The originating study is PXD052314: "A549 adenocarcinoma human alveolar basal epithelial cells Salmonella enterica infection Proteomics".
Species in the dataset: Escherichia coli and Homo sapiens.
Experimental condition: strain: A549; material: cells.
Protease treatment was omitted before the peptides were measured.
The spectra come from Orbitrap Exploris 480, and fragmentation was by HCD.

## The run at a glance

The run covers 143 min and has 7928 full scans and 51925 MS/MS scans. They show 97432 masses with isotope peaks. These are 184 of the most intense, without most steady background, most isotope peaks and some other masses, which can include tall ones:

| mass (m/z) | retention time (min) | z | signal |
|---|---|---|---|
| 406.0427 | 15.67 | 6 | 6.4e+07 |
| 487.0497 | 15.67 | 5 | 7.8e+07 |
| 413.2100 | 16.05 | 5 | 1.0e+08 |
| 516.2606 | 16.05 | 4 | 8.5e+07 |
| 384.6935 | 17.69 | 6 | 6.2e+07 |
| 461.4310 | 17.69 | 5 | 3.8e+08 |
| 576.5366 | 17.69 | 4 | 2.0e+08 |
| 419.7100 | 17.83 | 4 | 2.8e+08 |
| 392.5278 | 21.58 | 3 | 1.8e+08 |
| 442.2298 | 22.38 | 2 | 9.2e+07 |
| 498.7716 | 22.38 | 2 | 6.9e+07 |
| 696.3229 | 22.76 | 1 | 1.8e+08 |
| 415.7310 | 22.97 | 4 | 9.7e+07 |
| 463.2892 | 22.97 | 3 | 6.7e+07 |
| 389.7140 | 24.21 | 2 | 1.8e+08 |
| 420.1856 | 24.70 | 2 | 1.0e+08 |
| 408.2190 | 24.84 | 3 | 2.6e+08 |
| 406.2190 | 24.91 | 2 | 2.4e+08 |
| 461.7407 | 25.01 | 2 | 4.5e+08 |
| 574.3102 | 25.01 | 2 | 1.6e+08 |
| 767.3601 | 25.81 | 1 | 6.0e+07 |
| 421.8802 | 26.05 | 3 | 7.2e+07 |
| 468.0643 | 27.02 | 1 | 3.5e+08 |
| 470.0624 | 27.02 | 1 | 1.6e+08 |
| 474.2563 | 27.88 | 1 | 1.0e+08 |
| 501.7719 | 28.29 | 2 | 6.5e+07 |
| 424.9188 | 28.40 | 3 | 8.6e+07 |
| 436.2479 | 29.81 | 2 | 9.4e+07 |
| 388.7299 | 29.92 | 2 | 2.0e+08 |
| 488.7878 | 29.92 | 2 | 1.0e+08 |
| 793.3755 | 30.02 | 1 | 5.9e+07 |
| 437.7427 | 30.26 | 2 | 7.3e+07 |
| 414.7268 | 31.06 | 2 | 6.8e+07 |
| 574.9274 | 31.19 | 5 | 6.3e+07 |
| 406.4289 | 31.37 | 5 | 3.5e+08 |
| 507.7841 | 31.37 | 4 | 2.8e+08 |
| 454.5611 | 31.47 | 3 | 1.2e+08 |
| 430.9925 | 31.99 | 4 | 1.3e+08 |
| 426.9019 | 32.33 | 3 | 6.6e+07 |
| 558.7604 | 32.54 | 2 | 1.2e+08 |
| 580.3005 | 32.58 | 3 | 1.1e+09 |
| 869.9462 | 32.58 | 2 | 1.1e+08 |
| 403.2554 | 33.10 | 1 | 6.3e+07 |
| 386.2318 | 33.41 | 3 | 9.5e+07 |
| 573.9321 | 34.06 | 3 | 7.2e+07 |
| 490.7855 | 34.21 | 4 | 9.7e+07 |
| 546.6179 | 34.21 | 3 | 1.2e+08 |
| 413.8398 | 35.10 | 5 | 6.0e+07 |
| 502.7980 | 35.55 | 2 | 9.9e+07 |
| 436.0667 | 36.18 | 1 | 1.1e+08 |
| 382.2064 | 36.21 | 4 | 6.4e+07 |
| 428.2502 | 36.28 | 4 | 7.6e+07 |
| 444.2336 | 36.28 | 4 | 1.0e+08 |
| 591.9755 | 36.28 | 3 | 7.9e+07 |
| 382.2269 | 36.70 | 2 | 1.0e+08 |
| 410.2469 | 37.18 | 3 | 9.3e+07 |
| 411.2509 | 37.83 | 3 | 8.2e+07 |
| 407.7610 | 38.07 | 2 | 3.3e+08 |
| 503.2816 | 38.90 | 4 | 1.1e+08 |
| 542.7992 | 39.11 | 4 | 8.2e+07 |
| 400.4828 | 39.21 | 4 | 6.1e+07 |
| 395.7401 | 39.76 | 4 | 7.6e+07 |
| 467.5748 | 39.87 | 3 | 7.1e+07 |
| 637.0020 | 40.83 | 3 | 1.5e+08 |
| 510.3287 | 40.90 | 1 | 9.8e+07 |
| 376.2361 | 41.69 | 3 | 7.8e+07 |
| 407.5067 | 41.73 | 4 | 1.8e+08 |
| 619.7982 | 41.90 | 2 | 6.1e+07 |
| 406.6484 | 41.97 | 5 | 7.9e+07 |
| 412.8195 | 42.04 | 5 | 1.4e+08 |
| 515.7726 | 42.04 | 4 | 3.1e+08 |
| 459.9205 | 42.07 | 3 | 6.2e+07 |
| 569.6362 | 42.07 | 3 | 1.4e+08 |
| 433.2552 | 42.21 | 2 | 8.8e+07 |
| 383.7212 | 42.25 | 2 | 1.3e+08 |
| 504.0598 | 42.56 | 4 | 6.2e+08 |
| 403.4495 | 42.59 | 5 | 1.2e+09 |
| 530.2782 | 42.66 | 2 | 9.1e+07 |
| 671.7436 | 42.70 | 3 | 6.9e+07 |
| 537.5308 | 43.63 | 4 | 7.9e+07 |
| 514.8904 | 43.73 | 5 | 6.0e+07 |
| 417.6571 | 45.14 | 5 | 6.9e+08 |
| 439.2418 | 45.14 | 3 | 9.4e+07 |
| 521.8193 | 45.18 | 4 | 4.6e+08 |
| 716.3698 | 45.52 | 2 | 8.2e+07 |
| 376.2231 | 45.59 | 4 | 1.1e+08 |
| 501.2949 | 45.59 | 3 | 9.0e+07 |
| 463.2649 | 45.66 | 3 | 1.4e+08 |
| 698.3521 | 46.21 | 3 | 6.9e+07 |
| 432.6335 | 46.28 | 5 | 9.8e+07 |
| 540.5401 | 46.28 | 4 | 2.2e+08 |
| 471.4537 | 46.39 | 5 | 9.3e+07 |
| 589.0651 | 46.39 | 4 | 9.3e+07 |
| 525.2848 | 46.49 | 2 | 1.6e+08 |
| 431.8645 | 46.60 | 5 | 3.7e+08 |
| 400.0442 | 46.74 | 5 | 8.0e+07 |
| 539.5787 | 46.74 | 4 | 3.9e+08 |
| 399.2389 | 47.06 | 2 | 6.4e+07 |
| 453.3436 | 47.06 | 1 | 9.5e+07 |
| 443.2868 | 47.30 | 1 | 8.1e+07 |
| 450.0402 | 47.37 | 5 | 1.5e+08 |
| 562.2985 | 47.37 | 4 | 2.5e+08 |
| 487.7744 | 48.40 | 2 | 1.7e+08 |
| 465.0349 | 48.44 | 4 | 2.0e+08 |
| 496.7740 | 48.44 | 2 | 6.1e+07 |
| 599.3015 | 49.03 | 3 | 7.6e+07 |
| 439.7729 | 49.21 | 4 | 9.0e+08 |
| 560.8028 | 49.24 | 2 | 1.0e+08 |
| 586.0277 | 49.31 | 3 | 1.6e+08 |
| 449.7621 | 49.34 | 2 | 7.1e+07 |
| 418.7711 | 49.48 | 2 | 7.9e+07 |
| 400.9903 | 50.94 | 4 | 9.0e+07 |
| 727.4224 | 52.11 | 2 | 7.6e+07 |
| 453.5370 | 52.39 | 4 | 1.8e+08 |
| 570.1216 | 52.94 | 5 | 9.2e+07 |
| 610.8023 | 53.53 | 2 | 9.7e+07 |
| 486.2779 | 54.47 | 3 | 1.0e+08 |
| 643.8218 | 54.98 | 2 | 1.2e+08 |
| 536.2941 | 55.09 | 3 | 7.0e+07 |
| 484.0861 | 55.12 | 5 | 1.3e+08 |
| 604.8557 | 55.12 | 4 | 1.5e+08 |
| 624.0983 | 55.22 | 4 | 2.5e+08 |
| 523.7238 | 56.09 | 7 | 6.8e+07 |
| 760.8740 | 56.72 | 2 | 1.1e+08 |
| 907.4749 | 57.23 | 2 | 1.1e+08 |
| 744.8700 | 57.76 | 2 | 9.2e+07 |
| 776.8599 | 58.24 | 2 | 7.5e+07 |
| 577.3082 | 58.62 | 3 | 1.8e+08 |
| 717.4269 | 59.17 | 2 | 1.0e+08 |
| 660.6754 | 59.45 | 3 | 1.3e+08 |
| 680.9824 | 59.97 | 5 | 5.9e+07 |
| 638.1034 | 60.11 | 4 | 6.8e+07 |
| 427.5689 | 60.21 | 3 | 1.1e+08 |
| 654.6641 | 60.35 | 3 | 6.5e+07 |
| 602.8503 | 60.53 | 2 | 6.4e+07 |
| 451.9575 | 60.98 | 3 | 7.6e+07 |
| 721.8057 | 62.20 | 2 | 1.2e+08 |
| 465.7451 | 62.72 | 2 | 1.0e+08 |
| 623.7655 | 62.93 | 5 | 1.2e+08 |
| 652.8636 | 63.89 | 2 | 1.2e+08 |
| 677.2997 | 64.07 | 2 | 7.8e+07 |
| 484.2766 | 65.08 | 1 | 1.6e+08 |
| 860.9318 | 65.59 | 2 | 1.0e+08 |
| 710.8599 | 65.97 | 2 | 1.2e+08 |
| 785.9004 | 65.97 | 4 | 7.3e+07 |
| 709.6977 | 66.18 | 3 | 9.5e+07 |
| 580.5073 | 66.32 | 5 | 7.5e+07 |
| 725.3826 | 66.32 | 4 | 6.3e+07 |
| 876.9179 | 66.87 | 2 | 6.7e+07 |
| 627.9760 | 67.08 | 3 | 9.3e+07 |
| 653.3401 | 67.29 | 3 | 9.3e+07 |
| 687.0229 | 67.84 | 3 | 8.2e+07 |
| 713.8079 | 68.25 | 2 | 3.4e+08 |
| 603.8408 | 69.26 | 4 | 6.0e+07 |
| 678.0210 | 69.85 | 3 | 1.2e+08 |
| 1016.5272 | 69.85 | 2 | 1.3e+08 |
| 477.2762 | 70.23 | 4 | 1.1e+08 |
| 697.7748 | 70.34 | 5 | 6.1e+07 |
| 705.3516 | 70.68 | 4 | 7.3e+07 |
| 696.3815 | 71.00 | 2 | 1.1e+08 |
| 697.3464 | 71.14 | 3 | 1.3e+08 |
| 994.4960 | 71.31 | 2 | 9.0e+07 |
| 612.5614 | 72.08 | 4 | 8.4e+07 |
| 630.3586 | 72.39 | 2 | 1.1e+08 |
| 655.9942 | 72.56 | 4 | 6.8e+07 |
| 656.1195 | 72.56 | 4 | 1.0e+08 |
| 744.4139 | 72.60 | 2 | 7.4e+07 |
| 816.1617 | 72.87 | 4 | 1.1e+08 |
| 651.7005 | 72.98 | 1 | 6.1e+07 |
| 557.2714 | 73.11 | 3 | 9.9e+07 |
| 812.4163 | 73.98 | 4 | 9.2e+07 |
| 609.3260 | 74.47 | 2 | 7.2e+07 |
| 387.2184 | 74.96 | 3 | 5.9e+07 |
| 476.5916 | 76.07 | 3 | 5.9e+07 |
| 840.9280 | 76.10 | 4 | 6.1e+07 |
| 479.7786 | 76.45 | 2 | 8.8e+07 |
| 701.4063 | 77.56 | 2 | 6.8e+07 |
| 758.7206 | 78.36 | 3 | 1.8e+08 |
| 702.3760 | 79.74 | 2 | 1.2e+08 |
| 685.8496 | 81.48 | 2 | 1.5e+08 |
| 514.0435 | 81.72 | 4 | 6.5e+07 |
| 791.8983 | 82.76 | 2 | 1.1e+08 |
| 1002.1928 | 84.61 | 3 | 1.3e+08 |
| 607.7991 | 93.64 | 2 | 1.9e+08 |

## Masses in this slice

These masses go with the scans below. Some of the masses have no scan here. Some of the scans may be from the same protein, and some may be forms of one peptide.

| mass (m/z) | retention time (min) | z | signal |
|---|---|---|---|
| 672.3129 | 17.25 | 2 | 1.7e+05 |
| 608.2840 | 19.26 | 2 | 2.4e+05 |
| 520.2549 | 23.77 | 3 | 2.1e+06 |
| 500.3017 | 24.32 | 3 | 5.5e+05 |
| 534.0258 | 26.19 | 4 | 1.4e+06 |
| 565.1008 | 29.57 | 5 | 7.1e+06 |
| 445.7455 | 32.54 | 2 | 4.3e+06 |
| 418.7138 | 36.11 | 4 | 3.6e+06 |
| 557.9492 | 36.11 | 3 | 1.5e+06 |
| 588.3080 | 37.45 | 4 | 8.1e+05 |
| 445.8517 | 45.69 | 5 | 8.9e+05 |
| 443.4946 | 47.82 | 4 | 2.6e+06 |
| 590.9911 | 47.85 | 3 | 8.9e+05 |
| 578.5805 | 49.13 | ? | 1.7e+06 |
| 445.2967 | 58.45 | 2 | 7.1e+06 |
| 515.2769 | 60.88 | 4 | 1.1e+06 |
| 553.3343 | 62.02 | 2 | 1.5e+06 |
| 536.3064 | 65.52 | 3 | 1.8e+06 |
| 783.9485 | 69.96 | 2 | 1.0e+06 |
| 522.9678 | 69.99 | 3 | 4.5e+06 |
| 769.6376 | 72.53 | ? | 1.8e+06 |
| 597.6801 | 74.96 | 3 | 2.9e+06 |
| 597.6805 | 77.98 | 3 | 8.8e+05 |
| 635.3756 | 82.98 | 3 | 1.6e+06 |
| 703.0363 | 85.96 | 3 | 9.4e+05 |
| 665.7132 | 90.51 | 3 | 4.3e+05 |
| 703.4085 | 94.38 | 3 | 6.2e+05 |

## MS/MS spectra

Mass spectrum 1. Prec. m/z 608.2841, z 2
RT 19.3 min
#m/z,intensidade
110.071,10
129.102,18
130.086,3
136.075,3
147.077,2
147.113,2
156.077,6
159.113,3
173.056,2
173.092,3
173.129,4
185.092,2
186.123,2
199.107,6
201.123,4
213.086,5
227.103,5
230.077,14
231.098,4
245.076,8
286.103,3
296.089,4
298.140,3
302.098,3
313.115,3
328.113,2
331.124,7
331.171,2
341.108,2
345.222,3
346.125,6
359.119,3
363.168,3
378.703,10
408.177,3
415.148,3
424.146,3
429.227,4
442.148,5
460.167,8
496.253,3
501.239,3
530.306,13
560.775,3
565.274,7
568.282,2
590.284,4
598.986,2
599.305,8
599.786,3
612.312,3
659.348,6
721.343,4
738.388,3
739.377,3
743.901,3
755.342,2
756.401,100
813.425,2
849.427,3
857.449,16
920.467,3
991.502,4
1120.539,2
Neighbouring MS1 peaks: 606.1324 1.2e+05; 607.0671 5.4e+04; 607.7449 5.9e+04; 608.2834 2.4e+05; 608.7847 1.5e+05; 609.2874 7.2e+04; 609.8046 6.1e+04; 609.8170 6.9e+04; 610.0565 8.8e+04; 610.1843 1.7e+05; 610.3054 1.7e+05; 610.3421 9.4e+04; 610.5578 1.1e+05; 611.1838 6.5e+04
Proposed peptide: GGDETPEGQRAV, probability 0.99
Peak annotations:
- 345.222: y3
- 530.306: y5
- 659.348: y6
- 756.401: y7
- 378.703: y7++
- 857.449: y8
- 429.227: y8++
- 230.077: b3
- 359.119: b4
- 460.167: b5
- 738.388: y7-H2O
- 739.377: y7-NH3
- 341.108: b4-H2O
- 331.124: a4
- 173.056: internal GD
- 199.107: internal TP
- 213.086: internal ET-H2O
- 227.103: internal PE
- 231.098: internal ET
- 245.076: internal DE
- 302.098: internal GDE
- 328.113: internal DET-H2O
- 346.125: internal DET
- 568.282: internal PEGQR

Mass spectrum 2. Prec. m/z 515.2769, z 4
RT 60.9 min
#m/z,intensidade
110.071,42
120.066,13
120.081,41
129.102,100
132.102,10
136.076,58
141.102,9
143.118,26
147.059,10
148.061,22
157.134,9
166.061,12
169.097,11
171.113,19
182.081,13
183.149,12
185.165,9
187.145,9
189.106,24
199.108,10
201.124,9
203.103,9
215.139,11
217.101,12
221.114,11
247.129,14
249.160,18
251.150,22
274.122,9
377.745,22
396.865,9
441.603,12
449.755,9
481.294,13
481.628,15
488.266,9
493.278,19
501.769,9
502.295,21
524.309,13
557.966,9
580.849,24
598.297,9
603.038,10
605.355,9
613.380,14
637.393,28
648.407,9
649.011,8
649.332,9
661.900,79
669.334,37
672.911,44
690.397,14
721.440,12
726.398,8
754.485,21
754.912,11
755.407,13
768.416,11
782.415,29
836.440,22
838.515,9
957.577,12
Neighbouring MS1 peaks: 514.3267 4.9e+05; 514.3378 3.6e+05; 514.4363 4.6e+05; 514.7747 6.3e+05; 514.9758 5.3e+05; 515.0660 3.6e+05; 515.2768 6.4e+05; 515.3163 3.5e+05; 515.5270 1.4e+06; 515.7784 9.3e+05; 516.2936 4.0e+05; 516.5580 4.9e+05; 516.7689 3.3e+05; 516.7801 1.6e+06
Proposed peptide: LCAVYEHWVPREKILTT, probability 0.99
Peak annotations:
- 120.066: y1
- 221.114: y2
- 957.577: y8
- 690.397: y11++
- 754.912: y12++
- 836.440: y13++
- 557.966: y13+++
- 649.011: y16+++
- 217.101: b2
- 203.103: y2-H2O
- 669.334: b11-NH3++
- 189.106: a2
- 274.122: internal CAV
- 110.071: H immonium
- 136.076: Y immonium

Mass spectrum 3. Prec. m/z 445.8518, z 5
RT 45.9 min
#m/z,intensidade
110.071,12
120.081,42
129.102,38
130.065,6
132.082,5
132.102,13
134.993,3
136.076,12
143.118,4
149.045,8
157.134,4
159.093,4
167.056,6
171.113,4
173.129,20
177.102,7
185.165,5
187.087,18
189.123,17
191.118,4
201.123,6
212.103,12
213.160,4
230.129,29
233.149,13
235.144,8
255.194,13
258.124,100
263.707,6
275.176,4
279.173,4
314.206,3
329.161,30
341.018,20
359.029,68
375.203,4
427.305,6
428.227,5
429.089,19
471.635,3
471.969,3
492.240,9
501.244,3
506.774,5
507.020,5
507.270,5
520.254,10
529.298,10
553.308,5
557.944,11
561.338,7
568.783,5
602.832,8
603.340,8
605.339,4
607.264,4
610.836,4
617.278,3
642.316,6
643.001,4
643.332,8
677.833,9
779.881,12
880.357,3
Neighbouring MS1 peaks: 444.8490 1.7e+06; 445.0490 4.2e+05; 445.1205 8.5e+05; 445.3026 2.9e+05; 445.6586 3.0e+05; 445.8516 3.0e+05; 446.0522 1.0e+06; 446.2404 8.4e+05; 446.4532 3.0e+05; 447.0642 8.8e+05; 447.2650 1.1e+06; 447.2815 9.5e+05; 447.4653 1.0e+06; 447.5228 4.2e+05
Proposed peptide: KKIAILGFAFKKDTGDTRES, probability 0.99
Peak annotations:
- 492.240: y4
- 607.264: y5
- 880.357: y8
- 568.783: y10++
- 642.316: y11++
- 677.833: y12++
- 501.244: y13+++
- 779.881: y14++
- 520.254: y14+++
- 557.944: y15+++
- 129.102: b2++
- 120.081: F immonium

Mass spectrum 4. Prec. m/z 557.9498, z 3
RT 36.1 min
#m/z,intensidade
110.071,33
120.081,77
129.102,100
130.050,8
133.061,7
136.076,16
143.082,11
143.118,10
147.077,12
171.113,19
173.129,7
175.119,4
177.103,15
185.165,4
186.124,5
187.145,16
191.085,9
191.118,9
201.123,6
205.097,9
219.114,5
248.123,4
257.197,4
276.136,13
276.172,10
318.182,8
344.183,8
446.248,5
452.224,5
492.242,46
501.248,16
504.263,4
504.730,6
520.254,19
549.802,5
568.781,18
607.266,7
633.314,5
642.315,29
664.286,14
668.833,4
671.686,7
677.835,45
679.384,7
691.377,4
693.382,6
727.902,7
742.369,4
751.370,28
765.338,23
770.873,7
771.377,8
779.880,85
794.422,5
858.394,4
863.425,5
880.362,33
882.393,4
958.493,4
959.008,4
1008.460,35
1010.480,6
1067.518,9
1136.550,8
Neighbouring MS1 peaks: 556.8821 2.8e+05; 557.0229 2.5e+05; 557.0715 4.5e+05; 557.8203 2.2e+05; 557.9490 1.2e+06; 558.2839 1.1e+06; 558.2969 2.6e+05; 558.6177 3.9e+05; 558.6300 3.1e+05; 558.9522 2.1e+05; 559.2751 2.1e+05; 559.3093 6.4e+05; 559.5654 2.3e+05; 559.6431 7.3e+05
Relative to scan 3, this peptide measures about 553.40 Da lighter. Recurring here: that scan's y5, y8, y10++, y11++, y12++, y13+++, y14++ and y14+++.
Proposed peptide: LGFAFKKDTGDTRES, probability 0.99
Peak annotations:
- 492.242: y4
- 607.266: y5
- 664.286: y6
- 765.338: y7
- 880.362: y8
- 1008.460: y9
- 504.730: y9++
- 1136.550: y10
- 568.781: y10++
- 642.315: y11++
- 677.835: y12++
- 452.224: y12+++
- 751.370: y13++
- 501.248: y13+++
- 779.880: y14++
- 520.254: y14+++
- 171.113: b2
- 318.182: b3
- 633.314: y11-H2O++
- 668.833: y12-H2O++
- 742.369: y13-H2O++
- 770.873: y14-H2O++
- 143.118: a2
- 177.103: internal GF-CO
- 191.118: internal FA-CO
- 205.097: internal GF
- 219.114: internal FA
- 257.197: internal KK
- 276.136: internal GFA
- 276.172: internal FK
- 120.081: F immonium
- 771.377: y14-H2O++ isotope

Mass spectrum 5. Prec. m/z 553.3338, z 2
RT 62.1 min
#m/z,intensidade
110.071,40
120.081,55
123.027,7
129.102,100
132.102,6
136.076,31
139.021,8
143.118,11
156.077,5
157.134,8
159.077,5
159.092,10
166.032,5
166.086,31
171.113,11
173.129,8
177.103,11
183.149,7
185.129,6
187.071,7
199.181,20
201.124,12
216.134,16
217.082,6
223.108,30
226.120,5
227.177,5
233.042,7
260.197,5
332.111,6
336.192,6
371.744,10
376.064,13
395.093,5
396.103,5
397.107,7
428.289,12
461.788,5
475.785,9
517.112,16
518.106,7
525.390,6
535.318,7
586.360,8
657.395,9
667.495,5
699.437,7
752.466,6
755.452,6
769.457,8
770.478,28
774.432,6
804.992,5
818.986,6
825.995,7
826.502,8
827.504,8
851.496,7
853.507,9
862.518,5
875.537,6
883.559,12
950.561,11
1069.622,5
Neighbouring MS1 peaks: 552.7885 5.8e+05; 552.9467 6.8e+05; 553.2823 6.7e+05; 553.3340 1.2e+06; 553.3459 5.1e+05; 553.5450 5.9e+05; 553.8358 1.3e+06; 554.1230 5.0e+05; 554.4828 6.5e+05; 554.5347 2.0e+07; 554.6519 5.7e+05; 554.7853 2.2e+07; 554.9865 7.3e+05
Proposed peptide: TDKKIAILGF, probability 0.99
Peak annotations:
- 166.086: y1
- 223.108: y2
- 336.192: y3
- 217.082: b2
- 586.360: b5
- 657.395: b6
- 770.478: b7
- 883.559: b8
- 752.466: b7-H2O
- 461.788: b9-H2O++
- 120.081: F immonium

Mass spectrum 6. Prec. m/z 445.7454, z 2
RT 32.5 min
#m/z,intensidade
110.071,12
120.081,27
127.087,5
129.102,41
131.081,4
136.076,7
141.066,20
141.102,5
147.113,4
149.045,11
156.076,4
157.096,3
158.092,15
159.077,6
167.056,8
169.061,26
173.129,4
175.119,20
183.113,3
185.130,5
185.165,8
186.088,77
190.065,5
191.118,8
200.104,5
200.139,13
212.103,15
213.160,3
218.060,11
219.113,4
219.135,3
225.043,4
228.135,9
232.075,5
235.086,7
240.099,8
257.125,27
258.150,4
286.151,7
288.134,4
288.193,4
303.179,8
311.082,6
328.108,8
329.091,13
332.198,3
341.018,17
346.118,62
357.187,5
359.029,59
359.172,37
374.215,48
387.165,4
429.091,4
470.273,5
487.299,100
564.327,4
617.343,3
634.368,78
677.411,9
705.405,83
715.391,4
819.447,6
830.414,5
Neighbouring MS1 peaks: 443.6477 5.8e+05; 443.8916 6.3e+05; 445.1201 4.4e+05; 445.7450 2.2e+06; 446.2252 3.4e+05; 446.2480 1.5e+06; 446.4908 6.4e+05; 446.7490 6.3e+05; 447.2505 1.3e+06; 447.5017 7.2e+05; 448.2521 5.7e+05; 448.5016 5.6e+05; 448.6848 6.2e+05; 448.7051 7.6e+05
Proposed peptide: ANAFLAQR, probability 0.99
Peak annotations:
- 175.119: y1
- 303.179: y2
- 374.215: y3
- 487.299: y4
- 634.368: y5
- 705.405: y6
- 819.447: y7
- 186.088: b2
- 257.125: b3
- 286.151: y2-NH3
- 357.187: y3-NH3
- 470.273: y4-NH3
- 617.343: y5-NH3
- 169.061: b2-NH3
- 240.099: b3-NH3
- 387.165: b4-NH3
- 158.092: a2
- 185.130: internal LA
- 191.118: internal AF-CO
- 200.104: internal AQ
- 219.113: internal AF
- 332.198: internal AFL
- 120.081: F immonium

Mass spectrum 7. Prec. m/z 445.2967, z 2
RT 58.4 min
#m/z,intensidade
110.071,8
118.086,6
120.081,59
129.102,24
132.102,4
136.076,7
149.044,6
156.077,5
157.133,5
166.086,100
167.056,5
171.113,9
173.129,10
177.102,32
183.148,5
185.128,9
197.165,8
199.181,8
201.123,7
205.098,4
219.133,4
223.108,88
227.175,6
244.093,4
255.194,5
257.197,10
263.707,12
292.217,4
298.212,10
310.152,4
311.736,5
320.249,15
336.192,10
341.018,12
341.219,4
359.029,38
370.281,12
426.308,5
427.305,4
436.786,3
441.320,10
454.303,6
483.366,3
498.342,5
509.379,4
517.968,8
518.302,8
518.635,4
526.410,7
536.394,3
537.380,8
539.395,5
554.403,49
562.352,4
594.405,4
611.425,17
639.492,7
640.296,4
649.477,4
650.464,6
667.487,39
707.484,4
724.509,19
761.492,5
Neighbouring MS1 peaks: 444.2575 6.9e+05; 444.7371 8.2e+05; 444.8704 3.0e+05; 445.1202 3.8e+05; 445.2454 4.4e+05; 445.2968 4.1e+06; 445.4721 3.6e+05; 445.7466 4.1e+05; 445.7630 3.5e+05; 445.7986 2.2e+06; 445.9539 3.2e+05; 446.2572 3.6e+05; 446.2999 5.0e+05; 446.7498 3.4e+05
Relative to scan 5, this peptide measures about 216.07 Da lighter. Recurring here: scan 5's y1, y2 and y3. Moved by the same mass: that scan's b5 to 370.281 (b3 here), b6 to 441.320 (b4 here), b7 to 554.403 (b5 here), b8 to 667.487 (b6 here).
Proposed peptide: KKIAILGF, probability 0.98
Peak annotations:
- 166.086: y1
- 223.108: y2
- 336.192: y3
- 761.492: y7
- 257.197: b2
- 370.281: b3
- 441.320: b4
- 554.403: b5
- 667.487: b6
- 724.509: b7
- 205.098: y2-H2O
- 536.394: b5-H2O
- 537.380: b5-NH3
- 649.477: b6-H2O
- 650.464: b6-NH3
- 707.484: b7-NH3
- 526.410: a5
- 639.492: a6
- 436.786: precursor-NH3++
- 157.133: internal IA-CO
- 171.113: internal LG
- 185.128: internal IA
- 199.181: internal IL-CO
- 227.175: internal IL
- 298.212: internal IAI
- 426.308: internal KIAI
- 120.081: F immonium

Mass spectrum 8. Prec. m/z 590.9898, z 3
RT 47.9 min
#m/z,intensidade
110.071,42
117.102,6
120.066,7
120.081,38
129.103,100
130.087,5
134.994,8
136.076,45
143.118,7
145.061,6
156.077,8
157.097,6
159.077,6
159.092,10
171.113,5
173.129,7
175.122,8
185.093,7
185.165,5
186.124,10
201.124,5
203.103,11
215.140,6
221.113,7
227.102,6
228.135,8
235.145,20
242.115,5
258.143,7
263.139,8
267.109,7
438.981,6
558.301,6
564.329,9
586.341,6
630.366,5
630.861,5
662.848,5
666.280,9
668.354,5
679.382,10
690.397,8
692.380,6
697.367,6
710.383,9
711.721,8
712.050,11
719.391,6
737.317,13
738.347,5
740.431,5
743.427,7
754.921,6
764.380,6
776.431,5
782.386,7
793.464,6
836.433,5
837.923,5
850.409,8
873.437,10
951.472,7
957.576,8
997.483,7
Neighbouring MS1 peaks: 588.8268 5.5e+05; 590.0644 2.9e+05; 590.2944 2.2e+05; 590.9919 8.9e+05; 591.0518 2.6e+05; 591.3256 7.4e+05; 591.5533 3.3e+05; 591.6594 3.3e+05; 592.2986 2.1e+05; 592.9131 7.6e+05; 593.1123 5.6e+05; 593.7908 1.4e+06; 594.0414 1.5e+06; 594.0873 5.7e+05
Relative to scan 2, this peptide measures about 287.13 Da lighter. Recurring here: that scan's y1, y2, y8, y11++, y12++ and y13++.
Proposed peptide: VYEHWVPREKILTT, probability 0.99
Peak annotations:
- 120.066: y1
- 221.113: y2
- 957.576: y8
- 690.397: y11++
- 754.921: y12++
- 836.433: y13++
- 263.139: b2
- 662.848: b10++
- 719.391: b11++
- 203.103: y2-H2O
- 710.383: b11-H2O++
- 235.145: a2
- 110.071: H immonium
- 136.076: Y immonium
- 159.092: W immonium

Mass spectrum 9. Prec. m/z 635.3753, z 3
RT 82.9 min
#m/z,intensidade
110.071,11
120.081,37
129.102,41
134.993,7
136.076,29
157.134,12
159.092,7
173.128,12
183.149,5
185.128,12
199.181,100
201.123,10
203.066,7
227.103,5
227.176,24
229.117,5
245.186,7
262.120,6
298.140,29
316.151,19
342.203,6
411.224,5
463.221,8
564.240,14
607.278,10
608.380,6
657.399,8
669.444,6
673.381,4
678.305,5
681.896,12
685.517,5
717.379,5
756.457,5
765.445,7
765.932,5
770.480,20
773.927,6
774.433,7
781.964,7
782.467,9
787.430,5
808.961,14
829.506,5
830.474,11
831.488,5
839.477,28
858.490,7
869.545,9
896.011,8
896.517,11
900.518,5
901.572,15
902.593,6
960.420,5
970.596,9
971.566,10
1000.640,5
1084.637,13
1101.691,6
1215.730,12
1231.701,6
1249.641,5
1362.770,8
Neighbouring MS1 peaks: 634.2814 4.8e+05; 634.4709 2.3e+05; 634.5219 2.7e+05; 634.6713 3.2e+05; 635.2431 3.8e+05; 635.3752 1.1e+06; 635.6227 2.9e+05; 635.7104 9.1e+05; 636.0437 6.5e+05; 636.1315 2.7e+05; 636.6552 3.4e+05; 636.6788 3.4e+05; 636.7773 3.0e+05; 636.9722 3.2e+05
Proposed peptide: IIDSLFNTVTDKKIAIL, probability 0.99
Peak annotations:
- 245.186: y2
- 901.572: y8
- 1000.640: y9
- 1101.691: y10
- 1215.730: y11
- 681.896: y12++
- 781.964: y14++
- 839.477: y15++
- 896.011: y16++
- 227.176: b2
- 342.203: b3
- 830.474: b15++
- 411.224: b4-H2O
- 199.181: a2
- 298.140: internal IDS-H2O
- 316.151: internal IDS
- 463.221: internal DSLF
- 120.081: F immonium
- 782.467: y14++ isotope
- 896.517: y16++ isotope

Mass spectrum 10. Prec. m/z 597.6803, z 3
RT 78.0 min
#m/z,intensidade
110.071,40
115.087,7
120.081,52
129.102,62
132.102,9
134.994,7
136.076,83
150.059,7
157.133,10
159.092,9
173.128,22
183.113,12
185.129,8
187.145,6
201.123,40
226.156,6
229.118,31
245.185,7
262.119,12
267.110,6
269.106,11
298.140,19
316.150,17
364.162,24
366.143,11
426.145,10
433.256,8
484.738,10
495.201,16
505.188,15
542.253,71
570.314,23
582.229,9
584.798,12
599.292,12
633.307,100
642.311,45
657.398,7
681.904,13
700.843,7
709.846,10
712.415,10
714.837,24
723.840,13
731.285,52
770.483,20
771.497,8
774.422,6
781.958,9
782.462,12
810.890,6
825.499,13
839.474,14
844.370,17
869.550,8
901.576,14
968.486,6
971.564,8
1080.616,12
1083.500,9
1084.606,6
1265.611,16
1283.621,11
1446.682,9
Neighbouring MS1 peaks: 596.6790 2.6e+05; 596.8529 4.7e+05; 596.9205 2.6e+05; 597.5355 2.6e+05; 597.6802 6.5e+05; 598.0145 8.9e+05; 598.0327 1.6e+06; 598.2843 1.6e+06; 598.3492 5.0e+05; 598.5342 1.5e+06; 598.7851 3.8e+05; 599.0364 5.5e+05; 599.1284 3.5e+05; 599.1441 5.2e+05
Relative to scan 9, this peptide measures about 113.09 Da lighter. Recurring here: scan 9's y2, y8, y12++, y14++ and y15++. Shifted by that mass: that scan's b3 to 229.118 (b2 here).
Proposed peptide: IDSLFNTVTDKKIAIL, probability 0.90
Peak annotations:
- 132.102: y1
- 245.185: y2
- 901.576: y8
- 681.904: y12++
- 781.958: y14++
- 839.474: y15++
- 229.118: b2
- 316.150: b3
- 298.140: b3-H2O
- 201.123: a2
- 120.081: F immonium
- 782.462: y14++ isotope
Probable second peptide in the scan: LYRHPWDDISYVLPEHMSM (4+), giving y1 150.059, b3 433.256, y4 505.188, b4 570.314, y6 731.285, y7 844.370, b8 1083.500, b10 1283.621, b11 1446.682

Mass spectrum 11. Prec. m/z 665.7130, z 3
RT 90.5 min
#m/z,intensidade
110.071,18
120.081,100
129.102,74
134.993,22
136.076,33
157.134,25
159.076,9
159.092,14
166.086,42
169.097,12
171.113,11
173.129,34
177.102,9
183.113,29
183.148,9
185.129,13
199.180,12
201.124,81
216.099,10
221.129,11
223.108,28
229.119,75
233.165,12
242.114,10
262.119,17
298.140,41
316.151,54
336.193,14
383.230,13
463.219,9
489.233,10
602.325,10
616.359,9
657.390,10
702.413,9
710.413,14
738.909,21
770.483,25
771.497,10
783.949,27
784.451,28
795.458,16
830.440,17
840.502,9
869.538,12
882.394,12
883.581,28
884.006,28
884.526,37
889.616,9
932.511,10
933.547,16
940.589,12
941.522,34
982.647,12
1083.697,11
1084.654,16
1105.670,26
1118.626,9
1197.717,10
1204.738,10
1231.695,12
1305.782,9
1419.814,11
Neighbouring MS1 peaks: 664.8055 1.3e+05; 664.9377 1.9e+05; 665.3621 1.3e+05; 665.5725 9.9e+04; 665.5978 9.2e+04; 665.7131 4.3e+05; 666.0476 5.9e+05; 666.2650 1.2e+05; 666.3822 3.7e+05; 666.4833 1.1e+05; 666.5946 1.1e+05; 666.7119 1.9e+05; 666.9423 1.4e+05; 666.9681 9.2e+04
Compared with scan 10, the neutral mass is about 204.10 Da heavier. The peaks in common include that scan's b2 and b3. Shifted by that mass, divided by the ion's charge: that scan's y1 to 336.193 (y3 here), y8 to 1105.670 (y10 here), y12++ to 783.949 (y14++ here), y14++ to 884.006 (y16++ here), y15++ to 941.522 (y17++ here).
Proposed peptide: IDSLFNTVTDKKIAILGF, probability 0.99
Peak annotations:
- 166.086: y1
- 223.108: y2
- 336.193: y3
- 1105.670: y10
- 1204.738: y11
- 1305.782: y12
- 1419.814: y13
- 710.413: y13++
- 783.949: y14++
- 884.006: y16++
- 941.522: y17++
- 229.119: b2
- 316.151: b3
- 932.511: y17-H2O++
- 298.140: b3-H2O
- 201.124: a2
- 157.134: internal IA-CO
- 171.113: internal LG
- 185.129: internal IA
- 216.099: internal NT
- 262.119: internal FN
- 463.219: internal DSLF
- 120.081: F immonium
- 784.451: y14++ isotope

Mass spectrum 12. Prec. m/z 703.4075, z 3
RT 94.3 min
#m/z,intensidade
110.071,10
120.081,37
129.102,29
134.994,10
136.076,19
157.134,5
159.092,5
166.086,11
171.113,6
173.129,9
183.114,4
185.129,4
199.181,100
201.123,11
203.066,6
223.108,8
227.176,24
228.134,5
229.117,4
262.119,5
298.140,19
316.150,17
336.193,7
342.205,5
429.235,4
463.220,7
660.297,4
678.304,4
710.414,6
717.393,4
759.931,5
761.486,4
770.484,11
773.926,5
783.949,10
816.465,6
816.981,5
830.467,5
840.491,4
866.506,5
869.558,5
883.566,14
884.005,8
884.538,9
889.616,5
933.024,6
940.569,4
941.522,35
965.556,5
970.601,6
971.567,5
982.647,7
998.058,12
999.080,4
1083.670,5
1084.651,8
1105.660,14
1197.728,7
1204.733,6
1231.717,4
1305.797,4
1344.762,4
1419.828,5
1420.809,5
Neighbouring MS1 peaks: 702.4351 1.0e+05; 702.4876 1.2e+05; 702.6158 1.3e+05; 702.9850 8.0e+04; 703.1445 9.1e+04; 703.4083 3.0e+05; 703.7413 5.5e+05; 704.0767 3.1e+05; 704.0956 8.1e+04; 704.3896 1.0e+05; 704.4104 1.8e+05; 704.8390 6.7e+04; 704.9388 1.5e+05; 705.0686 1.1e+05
Relative to scan 11, the neutral mass is about 113.08 Da heavier. Shared peaks include scan 11's y3, y10, y11, y13, y13++, y14++, y16++ and y17++. Moved by the same mass: scan 11's b2 to 342.205 (b3 here), b3 to 429.235 (b4 here).
Proposed peptide: IIDSLFNTVTDKKIAILGF, probability 0.99
Peak annotations:
- 166.086: y1
- 223.108: y2
- 336.193: y3
- 761.486: y7
- 1105.660: y10
- 1204.733: y11
- 1419.828: y13
- 710.414: y13++
- 783.949: y14++
- 840.491: y15++
- 884.005: y16++
- 941.522: y17++
- 998.058: y18++
- 227.176: b2
- 342.205: b3
- 429.235: b4
- 830.467: b15++
- 199.181: a2
- 157.134: internal IA-CO
- 171.113: internal LG
- 173.129: internal SL-CO
- 183.114: internal SL-H2O
- 185.129: internal IA
- 201.123: internal SL
- 203.066: internal DS
- 229.117: internal ID
- 262.119: internal FN
- 298.140: internal IDS-H2O
- 316.150: internal IDS
- 463.220: internal DSLF
- 120.081: F immonium

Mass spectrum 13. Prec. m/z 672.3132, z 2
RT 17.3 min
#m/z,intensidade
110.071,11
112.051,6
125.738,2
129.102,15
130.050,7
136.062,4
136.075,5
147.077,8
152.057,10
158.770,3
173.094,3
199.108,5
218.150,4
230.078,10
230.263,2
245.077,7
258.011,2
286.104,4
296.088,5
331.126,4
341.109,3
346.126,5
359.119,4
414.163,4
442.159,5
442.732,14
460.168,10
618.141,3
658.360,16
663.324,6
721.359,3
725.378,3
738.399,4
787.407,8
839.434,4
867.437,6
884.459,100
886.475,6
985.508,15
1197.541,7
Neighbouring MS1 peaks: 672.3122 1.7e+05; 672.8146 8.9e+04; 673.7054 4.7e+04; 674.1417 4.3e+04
Compared with scan 1, the neutral mass is about 128.06 Da heavier. Shared peaks include that scan's b3, b4 and b5. Moved by the same mass, divided by the ion's charge: that scan's y5 to 658.360 (y6 here), y6 to 787.407 (y7 here), y7 to 884.459 (y8 here), y7++ to 442.732 (y8++ here), y8 to 985.508 (y9 here).
Proposed peptide: GGDETPEGQRAVQ, probability 0.99
Peak annotations:
- 147.077: y1
- 658.360: y6
- 787.407: y7
- 884.459: y8
- 442.732: y8++
- 985.508: y9
- 230.078: b3
- 359.119: b4
- 460.168: b5
- 1197.541: b12
- 130.050: y1-NH3
- 867.437: y8-NH3
- 341.109: b4-H2O
- 442.159: b5-H2O
- 331.126: a4
- 199.108: internal TP
- 245.077: internal DE
- 346.126: internal DET

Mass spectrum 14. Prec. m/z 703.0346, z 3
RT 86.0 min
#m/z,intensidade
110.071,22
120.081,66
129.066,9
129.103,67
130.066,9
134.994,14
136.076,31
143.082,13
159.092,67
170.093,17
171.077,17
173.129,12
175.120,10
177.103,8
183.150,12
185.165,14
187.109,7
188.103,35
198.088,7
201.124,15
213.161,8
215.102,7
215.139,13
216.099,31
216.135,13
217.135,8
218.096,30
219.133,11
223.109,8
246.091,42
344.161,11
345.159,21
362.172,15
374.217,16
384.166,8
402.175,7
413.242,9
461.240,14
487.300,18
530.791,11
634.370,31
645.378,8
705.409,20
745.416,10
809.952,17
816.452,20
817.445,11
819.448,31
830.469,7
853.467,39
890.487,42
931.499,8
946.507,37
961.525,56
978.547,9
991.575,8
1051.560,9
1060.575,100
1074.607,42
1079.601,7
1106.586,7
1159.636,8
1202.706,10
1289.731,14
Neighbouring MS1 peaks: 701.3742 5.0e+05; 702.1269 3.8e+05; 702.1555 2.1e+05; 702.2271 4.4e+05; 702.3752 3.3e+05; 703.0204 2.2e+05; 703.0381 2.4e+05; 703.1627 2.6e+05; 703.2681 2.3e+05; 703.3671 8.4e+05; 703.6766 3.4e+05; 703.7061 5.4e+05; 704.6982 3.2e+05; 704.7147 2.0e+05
Relative to scan 6, the neutral mass is about 1216.61 Da heavier. Shared peaks include scan 6's y1, y3, y4, y5, y6 and y7.
Proposed peptide: NTWSSELSKLAANAFLAQR, probability 0.99
Peak annotations:
- 175.120: y1
- 374.217: y3
- 487.300: y4
- 634.370: y5
- 705.409: y6
- 819.448: y7
- 890.487: y8
- 961.525: y9
- 1074.607: y10
- 1202.706: y11
- 1289.731: y12
- 645.378: y12++
- 809.952: y15++
- 853.467: y16++
- 946.507: y17++
- 216.099: b2
- 402.175: b3
- 198.088: b2-H2O
- 384.166: b3-H2O
- 188.103: a2
- 143.082: internal AA
- 173.129: internal LS-CO
- 201.124: internal LS
- 216.135: internal SK
- 120.081: F immonium
- 159.092: W immonium

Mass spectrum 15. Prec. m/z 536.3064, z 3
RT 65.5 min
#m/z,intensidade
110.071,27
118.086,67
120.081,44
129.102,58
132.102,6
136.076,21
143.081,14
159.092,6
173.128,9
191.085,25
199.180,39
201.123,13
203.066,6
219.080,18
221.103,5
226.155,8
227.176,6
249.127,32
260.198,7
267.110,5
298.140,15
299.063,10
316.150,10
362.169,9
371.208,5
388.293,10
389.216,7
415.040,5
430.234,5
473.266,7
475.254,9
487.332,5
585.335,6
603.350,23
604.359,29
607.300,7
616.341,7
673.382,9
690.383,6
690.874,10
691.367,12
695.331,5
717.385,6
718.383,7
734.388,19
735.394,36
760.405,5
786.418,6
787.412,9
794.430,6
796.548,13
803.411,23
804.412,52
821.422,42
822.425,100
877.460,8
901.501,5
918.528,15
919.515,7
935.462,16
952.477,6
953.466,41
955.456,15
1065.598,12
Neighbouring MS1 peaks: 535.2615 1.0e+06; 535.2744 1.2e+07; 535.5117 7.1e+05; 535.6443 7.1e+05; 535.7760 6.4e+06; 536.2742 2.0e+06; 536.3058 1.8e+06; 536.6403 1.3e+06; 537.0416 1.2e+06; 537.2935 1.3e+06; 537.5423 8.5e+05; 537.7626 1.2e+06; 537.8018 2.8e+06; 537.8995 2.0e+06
Against scan 9, the neutral mass is about 297.21 Da lighter. Shared peaks include scan 9's b2. Shifted by that mass, divided by the ion's charge: that scan's y11 to 918.528 (y8 here), y15++ to 690.874 (y12++ here).
Proposed peptide: IIDSLFNTVTDKKI, probability 0.99
Peak annotations:
- 132.102: y1
- 260.198: y2
- 388.293: y3
- 918.528: y8
- 1065.598: y9
- 690.874: y12++
- 227.176: b2
- 901.501: y8-NH3
- 199.180: a2
- 120.081: F immonium
Probable second peptide in the scan: KPYTLMSMV (2+), giving y1 118.086, b2 226.155, y2 249.127, b3 389.216, b5 603.350, b6 734.388, b7 821.422

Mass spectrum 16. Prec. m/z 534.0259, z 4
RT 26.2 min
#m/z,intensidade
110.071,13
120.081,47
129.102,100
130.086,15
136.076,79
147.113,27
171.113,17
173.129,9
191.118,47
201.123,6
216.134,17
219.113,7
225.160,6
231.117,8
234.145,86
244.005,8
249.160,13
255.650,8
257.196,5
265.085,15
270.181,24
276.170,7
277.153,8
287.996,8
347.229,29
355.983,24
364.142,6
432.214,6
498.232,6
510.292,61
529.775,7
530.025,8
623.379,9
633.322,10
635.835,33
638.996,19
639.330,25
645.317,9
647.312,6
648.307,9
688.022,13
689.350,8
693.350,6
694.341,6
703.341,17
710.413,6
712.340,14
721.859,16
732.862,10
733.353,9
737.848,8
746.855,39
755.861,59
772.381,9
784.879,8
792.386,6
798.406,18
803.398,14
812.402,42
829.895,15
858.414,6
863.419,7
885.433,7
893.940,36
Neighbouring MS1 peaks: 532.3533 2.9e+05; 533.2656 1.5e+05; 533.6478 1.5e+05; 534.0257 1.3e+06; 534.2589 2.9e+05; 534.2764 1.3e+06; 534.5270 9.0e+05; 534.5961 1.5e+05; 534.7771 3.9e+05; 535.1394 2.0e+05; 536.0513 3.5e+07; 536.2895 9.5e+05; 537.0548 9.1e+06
Proposed peptide: AFKKDTGDTRESSSIYISK, probability 0.99
Peak annotations:
- 147.113: y1
- 234.145: y2
- 347.229: y3
- 510.292: y4
- 255.650: y4++
- 623.379: y5
- 710.413: y6
- 635.835: y11++
- 693.350: y12++
- 721.859: y13++
- 772.381: y14++
- 829.895: y15++
- 638.996: y17+++
- 688.022: y18+++
- 219.113: b2
- 863.419: b8
- 432.214: b8++
- 712.340: b13++
- 755.861: b14++
- 812.402: b15++
- 893.940: b16++
- 129.102: y1-H2O
- 130.086: y1-NH3
- 216.134: y2-H2O
- 703.341: b13-H2O++
- 746.855: b14-H2O++
- 803.398: b15-H2O++
- 191.118: a2
- 529.775: precursor-NH3++++
- 173.129: internal SI-CO
- 201.123: internal SI
- 249.160: internal IY-CO
- 257.196: internal KK
- 276.170: internal FK
- 277.153: internal IY
- 120.081: F immonium
- 136.076: Y immonium
- 530.025: precursor-NH3++++ isotope
- 639.330: y17+++ isotope

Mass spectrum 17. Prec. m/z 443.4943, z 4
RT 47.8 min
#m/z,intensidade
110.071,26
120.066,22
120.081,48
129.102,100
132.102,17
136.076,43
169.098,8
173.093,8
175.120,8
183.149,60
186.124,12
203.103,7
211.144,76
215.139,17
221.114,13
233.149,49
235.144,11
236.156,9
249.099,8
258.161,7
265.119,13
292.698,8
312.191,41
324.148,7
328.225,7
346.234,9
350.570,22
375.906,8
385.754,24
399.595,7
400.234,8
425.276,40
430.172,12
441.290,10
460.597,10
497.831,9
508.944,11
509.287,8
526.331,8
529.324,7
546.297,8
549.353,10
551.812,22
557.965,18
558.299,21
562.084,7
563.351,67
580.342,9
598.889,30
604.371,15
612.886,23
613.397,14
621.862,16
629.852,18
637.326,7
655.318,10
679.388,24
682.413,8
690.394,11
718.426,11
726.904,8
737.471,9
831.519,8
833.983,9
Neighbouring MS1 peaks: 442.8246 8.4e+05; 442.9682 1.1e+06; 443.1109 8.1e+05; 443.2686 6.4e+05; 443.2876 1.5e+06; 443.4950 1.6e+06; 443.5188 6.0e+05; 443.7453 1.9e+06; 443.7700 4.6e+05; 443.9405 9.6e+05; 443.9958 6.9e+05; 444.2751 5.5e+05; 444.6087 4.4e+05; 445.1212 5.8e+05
The same neutral mass as scan 8, at another charge and at about the same time. Recurring here: that scan's y1, y2 and y11++.
Proposed peptide: VYEHWVPREKILTT, probability 0.90
Peak annotations:
- 120.066: y1
- 221.114: y2
- 621.862: y10++
- 690.394: y11++
- 460.597: y11+++
- 557.965: y13+++
- 265.119: b4++
- 203.103: y2-H2O
- 235.144: a2
- 110.071: H immonium
- 136.076: Y immonium
- 558.299: y13+++ isotope

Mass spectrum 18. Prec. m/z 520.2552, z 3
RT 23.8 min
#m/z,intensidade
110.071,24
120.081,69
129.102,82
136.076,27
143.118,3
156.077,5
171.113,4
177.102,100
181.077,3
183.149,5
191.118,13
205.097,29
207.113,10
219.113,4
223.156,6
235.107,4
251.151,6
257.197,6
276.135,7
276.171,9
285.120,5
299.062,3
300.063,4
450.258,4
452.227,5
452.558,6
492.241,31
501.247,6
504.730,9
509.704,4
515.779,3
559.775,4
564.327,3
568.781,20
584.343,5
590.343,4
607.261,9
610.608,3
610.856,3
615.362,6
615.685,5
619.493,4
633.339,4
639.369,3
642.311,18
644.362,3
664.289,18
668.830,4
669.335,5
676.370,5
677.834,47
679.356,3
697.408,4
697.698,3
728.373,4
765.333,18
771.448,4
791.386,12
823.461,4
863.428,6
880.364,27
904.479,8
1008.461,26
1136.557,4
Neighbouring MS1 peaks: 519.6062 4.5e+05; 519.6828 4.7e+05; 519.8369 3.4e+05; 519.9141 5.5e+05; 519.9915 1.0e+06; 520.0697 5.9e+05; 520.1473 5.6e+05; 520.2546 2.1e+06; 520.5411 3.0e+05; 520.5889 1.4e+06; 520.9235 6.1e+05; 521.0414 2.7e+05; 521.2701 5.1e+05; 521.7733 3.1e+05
Against scan 4, this peptide measures about 113.08 Da lighter. Recurring here: scan 4's y9, y9++, y10, y10++, y11++, y12++, y12+++ and y13+++. Moved by the same mass: scan 4's b3 to 205.097 (b2 here).
Proposed peptide: GFAFKKDTGDTRES, probability 0.99
Peak annotations:
- 492.241: y4
- 664.289: y6
- 765.333: y7
- 880.364: y8
- 1008.461: y9
- 504.730: y9++
- 1136.557: y10
- 568.781: y10++
- 642.311: y11++
- 677.834: y12++
- 452.227: y12+++
- 501.247: y13+++
- 205.097: b2
- 276.135: b3
- 559.775: y10-H2O++
- 668.830: y12-H2O++
- 177.102: a2
- 191.118: internal FA-CO
- 219.113: internal FA
- 257.197: internal KK
- 276.171: internal FK
- 120.081: F immonium
- 452.558: y12+++ isotope
- 669.335: y12-H2O++ isotope

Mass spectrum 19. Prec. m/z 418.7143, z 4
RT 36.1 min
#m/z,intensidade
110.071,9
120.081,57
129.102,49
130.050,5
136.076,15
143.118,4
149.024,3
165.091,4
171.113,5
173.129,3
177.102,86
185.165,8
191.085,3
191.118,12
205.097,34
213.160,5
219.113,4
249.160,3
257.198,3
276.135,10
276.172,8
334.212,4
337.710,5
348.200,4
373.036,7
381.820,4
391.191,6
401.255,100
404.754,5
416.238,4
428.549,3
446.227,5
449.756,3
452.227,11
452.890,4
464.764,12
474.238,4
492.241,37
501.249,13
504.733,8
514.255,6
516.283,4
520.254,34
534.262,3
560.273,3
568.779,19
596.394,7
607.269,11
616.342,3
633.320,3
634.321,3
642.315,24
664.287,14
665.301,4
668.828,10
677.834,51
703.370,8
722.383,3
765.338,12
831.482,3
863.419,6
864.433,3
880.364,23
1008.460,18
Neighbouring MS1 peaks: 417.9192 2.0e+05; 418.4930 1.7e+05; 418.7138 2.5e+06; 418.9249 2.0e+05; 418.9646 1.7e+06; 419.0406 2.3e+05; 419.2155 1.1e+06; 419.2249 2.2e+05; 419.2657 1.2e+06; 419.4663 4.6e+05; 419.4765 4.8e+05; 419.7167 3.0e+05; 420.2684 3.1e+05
The same neutral mass as scan 4, at another charge and at about the same time. Recurring here: scan 4's y9, y9++, y10++, y11++, y12++, y12+++, y13+++ and y14+++.
Proposed peptide: LGFAFKKDTGDTRES, probability 0.99
Peak annotations:
- 391.191: y3
- 492.241: y4
- 607.269: y5
- 664.287: y6
- 765.338: y7
- 880.364: y8
- 1008.460: y9
- 504.733: y9++
- 568.779: y10++
- 642.315: y11++
- 428.549: y11+++
- 677.834: y12++
- 452.227: y12+++
- 501.249: y13+++
- 520.254: y14+++
- 171.113: b2
- 560.273: y10-NH3++
- 668.828: y12-H2O++
- 143.118: a2
- 177.102: internal GF-CO
- 191.118: internal FA-CO
- 205.097: internal GF
- 219.113: internal FA
- 257.198: internal KK
- 276.135: internal GFA
- 276.172: internal FK
- 120.081: F immonium

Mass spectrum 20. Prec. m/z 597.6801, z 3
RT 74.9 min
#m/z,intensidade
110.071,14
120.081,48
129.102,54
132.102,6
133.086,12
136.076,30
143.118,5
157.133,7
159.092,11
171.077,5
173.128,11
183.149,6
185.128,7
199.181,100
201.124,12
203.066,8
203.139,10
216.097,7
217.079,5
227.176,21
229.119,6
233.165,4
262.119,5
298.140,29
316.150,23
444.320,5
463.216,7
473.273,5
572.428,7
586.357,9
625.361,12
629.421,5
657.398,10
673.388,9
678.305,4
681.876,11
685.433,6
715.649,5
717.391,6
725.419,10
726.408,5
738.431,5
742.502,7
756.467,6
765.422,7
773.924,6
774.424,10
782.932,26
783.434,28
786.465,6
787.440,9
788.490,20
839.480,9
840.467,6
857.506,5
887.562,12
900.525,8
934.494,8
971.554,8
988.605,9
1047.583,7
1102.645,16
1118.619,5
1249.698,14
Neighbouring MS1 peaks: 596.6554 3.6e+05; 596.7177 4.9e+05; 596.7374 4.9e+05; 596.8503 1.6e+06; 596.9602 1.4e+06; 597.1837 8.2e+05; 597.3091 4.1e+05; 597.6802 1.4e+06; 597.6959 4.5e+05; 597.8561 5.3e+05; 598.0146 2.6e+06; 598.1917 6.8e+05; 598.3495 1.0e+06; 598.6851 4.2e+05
Against scan 9, the neutral mass is about 113.09 Da lighter. The peaks in common include that scan's b2. Moved by the same mass: that scan's y2 to 132.102 (y1 here), y8 to 788.490 (y7 here), y9 to 887.562 (y8 here), y10 to 988.605 (y9 here), y11 to 1102.645 (y10 here).
Proposed peptide: IIDSLFNTVTDKKIAI, probability 0.99
Peak annotations:
- 132.102: y1
- 203.139: y2
- 444.320: y4
- 788.490: y7
- 887.562: y8
- 988.605: y9
- 1102.645: y10
- 625.361: y11++
- 725.419: y13++
- 782.932: y14++
- 839.480: y15++
- 227.176: b2
- 185.128: y2-H2O
- 673.388: y12-NH3++
- 773.924: y14-H2O++
- 774.424: y14-NH3++
- 199.181: a2
- 173.128: internal SL-CO
- 201.124: internal SL
- 203.066: internal DS
- 216.097: internal NT
- 229.119: internal ID
- 262.119: internal FN
- 298.140: internal IDS-H2O
- 316.150: internal IDS
- 463.216: internal DSLF
- 473.273: internal TDKK
- 120.081: F immonium
- 783.434: y14++ isotope

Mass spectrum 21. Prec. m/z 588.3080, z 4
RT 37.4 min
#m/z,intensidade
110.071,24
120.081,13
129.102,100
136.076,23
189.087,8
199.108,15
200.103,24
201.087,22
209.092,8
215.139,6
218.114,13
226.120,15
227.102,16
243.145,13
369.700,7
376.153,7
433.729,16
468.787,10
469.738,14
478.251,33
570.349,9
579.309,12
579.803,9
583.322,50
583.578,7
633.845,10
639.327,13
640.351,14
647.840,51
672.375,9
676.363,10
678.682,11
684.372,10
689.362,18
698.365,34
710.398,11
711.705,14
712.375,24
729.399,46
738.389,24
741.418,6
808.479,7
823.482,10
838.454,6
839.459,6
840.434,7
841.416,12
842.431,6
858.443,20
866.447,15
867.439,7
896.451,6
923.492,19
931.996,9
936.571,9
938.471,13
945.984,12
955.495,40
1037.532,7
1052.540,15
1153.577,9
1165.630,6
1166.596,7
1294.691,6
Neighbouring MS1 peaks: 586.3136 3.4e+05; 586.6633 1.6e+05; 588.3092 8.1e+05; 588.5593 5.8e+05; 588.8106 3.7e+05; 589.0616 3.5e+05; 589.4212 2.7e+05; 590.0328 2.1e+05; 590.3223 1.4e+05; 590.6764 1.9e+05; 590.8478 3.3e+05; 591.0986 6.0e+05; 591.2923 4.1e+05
Proposed peptide: KNPDRVLIGGDETPEGQRAVQA, probability 0.99
Peak annotations:
- 218.114: y2
- 672.375: y6
- 729.399: y7
- 858.443: y8
- 955.495: y9
- 478.251: y9++
- 243.145: b2
- 710.398: b6
- 823.482: b7
- 936.571: b8
- 468.787: b8++
- 1165.630: b11
- 583.322: b11++
- 1294.691: b12
- 647.840: b12++
- 698.365: b13++
- 678.682: b19+++
- 711.705: b20+++
- 200.103: y2-H2O
- 201.087: y2-NH3
- 712.375: y7-NH3
- 840.434: y8-H2O
- 841.416: y8-NH3
- 938.471: y9-NH3
- 469.738: y9-NH3++
- 226.120: b2-NH3
- 639.327: b12-NH3++
- 689.362: b13-H2O++
- 738.389: b14-NH3++
- 199.108: internal TP
- 209.092: internal PE-H2O
- 227.102: internal PE

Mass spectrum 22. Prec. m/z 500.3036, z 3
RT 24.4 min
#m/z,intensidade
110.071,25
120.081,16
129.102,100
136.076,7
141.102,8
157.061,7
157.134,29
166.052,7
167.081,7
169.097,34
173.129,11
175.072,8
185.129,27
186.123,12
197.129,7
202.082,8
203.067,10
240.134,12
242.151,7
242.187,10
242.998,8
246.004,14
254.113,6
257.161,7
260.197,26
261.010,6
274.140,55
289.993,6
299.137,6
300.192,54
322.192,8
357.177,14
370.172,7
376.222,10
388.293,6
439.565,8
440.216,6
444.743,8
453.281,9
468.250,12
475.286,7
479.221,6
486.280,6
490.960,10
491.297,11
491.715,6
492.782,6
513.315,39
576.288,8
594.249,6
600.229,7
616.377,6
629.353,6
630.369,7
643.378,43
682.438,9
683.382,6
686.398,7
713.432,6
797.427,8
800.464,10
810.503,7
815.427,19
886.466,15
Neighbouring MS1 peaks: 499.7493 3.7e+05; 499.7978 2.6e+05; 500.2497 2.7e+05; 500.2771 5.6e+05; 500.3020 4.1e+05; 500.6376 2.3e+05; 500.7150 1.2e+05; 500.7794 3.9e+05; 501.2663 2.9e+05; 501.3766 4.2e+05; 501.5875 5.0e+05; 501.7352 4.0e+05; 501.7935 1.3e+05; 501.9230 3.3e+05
Proposed peptide: KIVTEKSTVPVRAA, probability 0.90
Peak annotations:
- 513.315: y5
- 257.161: y5++
- 713.432: y7
- 800.464: y8
- 242.187: b2
Probable second peptide in the scan: LAGDPAVGKTA (2+), giving b2 185.129, b3 242.151, b4 357.177, y4 376.222, y5 475.286, y7 643.378, y9 815.427, y10 886.466

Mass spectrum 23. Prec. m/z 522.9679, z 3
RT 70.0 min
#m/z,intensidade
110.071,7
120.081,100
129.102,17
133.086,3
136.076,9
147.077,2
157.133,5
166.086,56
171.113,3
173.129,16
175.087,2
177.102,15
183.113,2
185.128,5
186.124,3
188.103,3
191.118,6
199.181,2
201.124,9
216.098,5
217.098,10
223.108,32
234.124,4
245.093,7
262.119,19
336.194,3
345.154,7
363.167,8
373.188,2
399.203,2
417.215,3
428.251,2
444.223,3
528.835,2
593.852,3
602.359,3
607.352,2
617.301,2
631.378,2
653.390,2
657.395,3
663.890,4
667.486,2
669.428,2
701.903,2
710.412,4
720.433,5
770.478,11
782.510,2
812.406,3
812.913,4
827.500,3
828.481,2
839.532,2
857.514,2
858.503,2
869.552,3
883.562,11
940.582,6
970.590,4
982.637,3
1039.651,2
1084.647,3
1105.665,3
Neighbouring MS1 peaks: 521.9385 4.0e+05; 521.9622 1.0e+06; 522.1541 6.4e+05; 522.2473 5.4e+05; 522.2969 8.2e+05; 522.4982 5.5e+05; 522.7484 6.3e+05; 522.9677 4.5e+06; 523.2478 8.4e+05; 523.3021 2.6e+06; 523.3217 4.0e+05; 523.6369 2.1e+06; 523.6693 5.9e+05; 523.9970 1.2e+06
Against scan 11, the neutral mass is about 428.24 Da lighter. Shared peaks include that scan's y1, y2, y3, y10 and y13++.
Proposed peptide: FNTVTDKKIAILGF, probability 0.99
Peak annotations:
- 166.086: y1
- 223.108: y2
- 336.194: y3
- 1105.665: y10
- 653.390: y12++
- 710.412: y13++
- 262.119: b2
- 363.167: b3
- 701.903: y13-NH3++
- 245.093: b2-NH3
- 345.154: b3-H2O
- 444.223: b4-H2O
- 607.352: b11-H2O++
- 663.890: b12-H2O++
- 234.124: a2
- 157.133: internal IA-CO
- 171.113: internal LG
- 173.129: internal TV-CO
- 183.113: internal TV-H2O
- 185.128: internal IA
- 188.103: internal NT-CO
- 201.124: internal TV
- 216.098: internal NT
- 120.081: F immonium

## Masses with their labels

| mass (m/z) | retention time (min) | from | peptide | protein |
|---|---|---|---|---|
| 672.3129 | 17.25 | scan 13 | GGDETPEGQRAVQ | UGDH |
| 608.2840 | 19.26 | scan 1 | GGDETPEGQRAV | UGDH |
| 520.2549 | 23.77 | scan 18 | GFAFKKDTGDTRES | UGDH |
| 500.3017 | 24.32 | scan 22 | KIVTEKSTVPVRAA | UGDH |
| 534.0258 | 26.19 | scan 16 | AFKKDTGDTRESSSIYISK | UGDH |
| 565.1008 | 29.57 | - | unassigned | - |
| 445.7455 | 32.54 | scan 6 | ANAFLAQR | UGDH |
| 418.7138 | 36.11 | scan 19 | LGFAFKKDTGDTRES | UGDH |
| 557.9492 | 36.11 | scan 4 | LGFAFKKDTGDTRES | UGDH |
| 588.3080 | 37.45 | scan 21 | KNPDRVLIGGDETPEGQRAVQA | UGDH |
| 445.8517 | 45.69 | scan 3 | KKIAILGFAFKKDTGDTRES | UGDH |
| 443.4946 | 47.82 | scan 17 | VYEHWVPREKILTT | UGDH |
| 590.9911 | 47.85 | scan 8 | VYEHWVPREKILTT | UGDH |
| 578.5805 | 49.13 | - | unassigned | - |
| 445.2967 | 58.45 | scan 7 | KKIAILGF | UGDH |
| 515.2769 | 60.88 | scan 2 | LCAVYEHWVPREKILTT | UGDH |
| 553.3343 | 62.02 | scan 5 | TDKKIAILGF | UGDH |
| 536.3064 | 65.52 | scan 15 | IIDSLFNTVTDKKI | UGDH |
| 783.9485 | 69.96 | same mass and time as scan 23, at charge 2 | FNTVTDKKIAILGF | UGDH |
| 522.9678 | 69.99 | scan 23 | FNTVTDKKIAILGF | UGDH |
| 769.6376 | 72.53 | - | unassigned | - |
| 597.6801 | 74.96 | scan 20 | IIDSLFNTVTDKKIAI | UGDH |
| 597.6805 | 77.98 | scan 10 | IDSLFNTVTDKKIAIL | UGDH |
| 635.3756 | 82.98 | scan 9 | IIDSLFNTVTDKKIAIL | UGDH |
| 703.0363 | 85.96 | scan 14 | NTWSSELSKLAANAFLAQR | UGDH |
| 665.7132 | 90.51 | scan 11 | IDSLFNTVTDKKIAILGF | UGDH |
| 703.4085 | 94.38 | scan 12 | IIDSLFNTVTDKKIAILGF | UGDH |

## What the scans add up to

- Scans 1, 2, 3, 4, 5, 6, 7, 8, 9, 10, 11, 12, 13, 14, 15, 16, 17, 18, 19, 20, 21, 22 and 23: 21 peptides of UDP-glucose 6-dehydrogenase (UGDH, O60701). These scans cover residues 124-137, 173-230 and 318-355 of its 494 residues.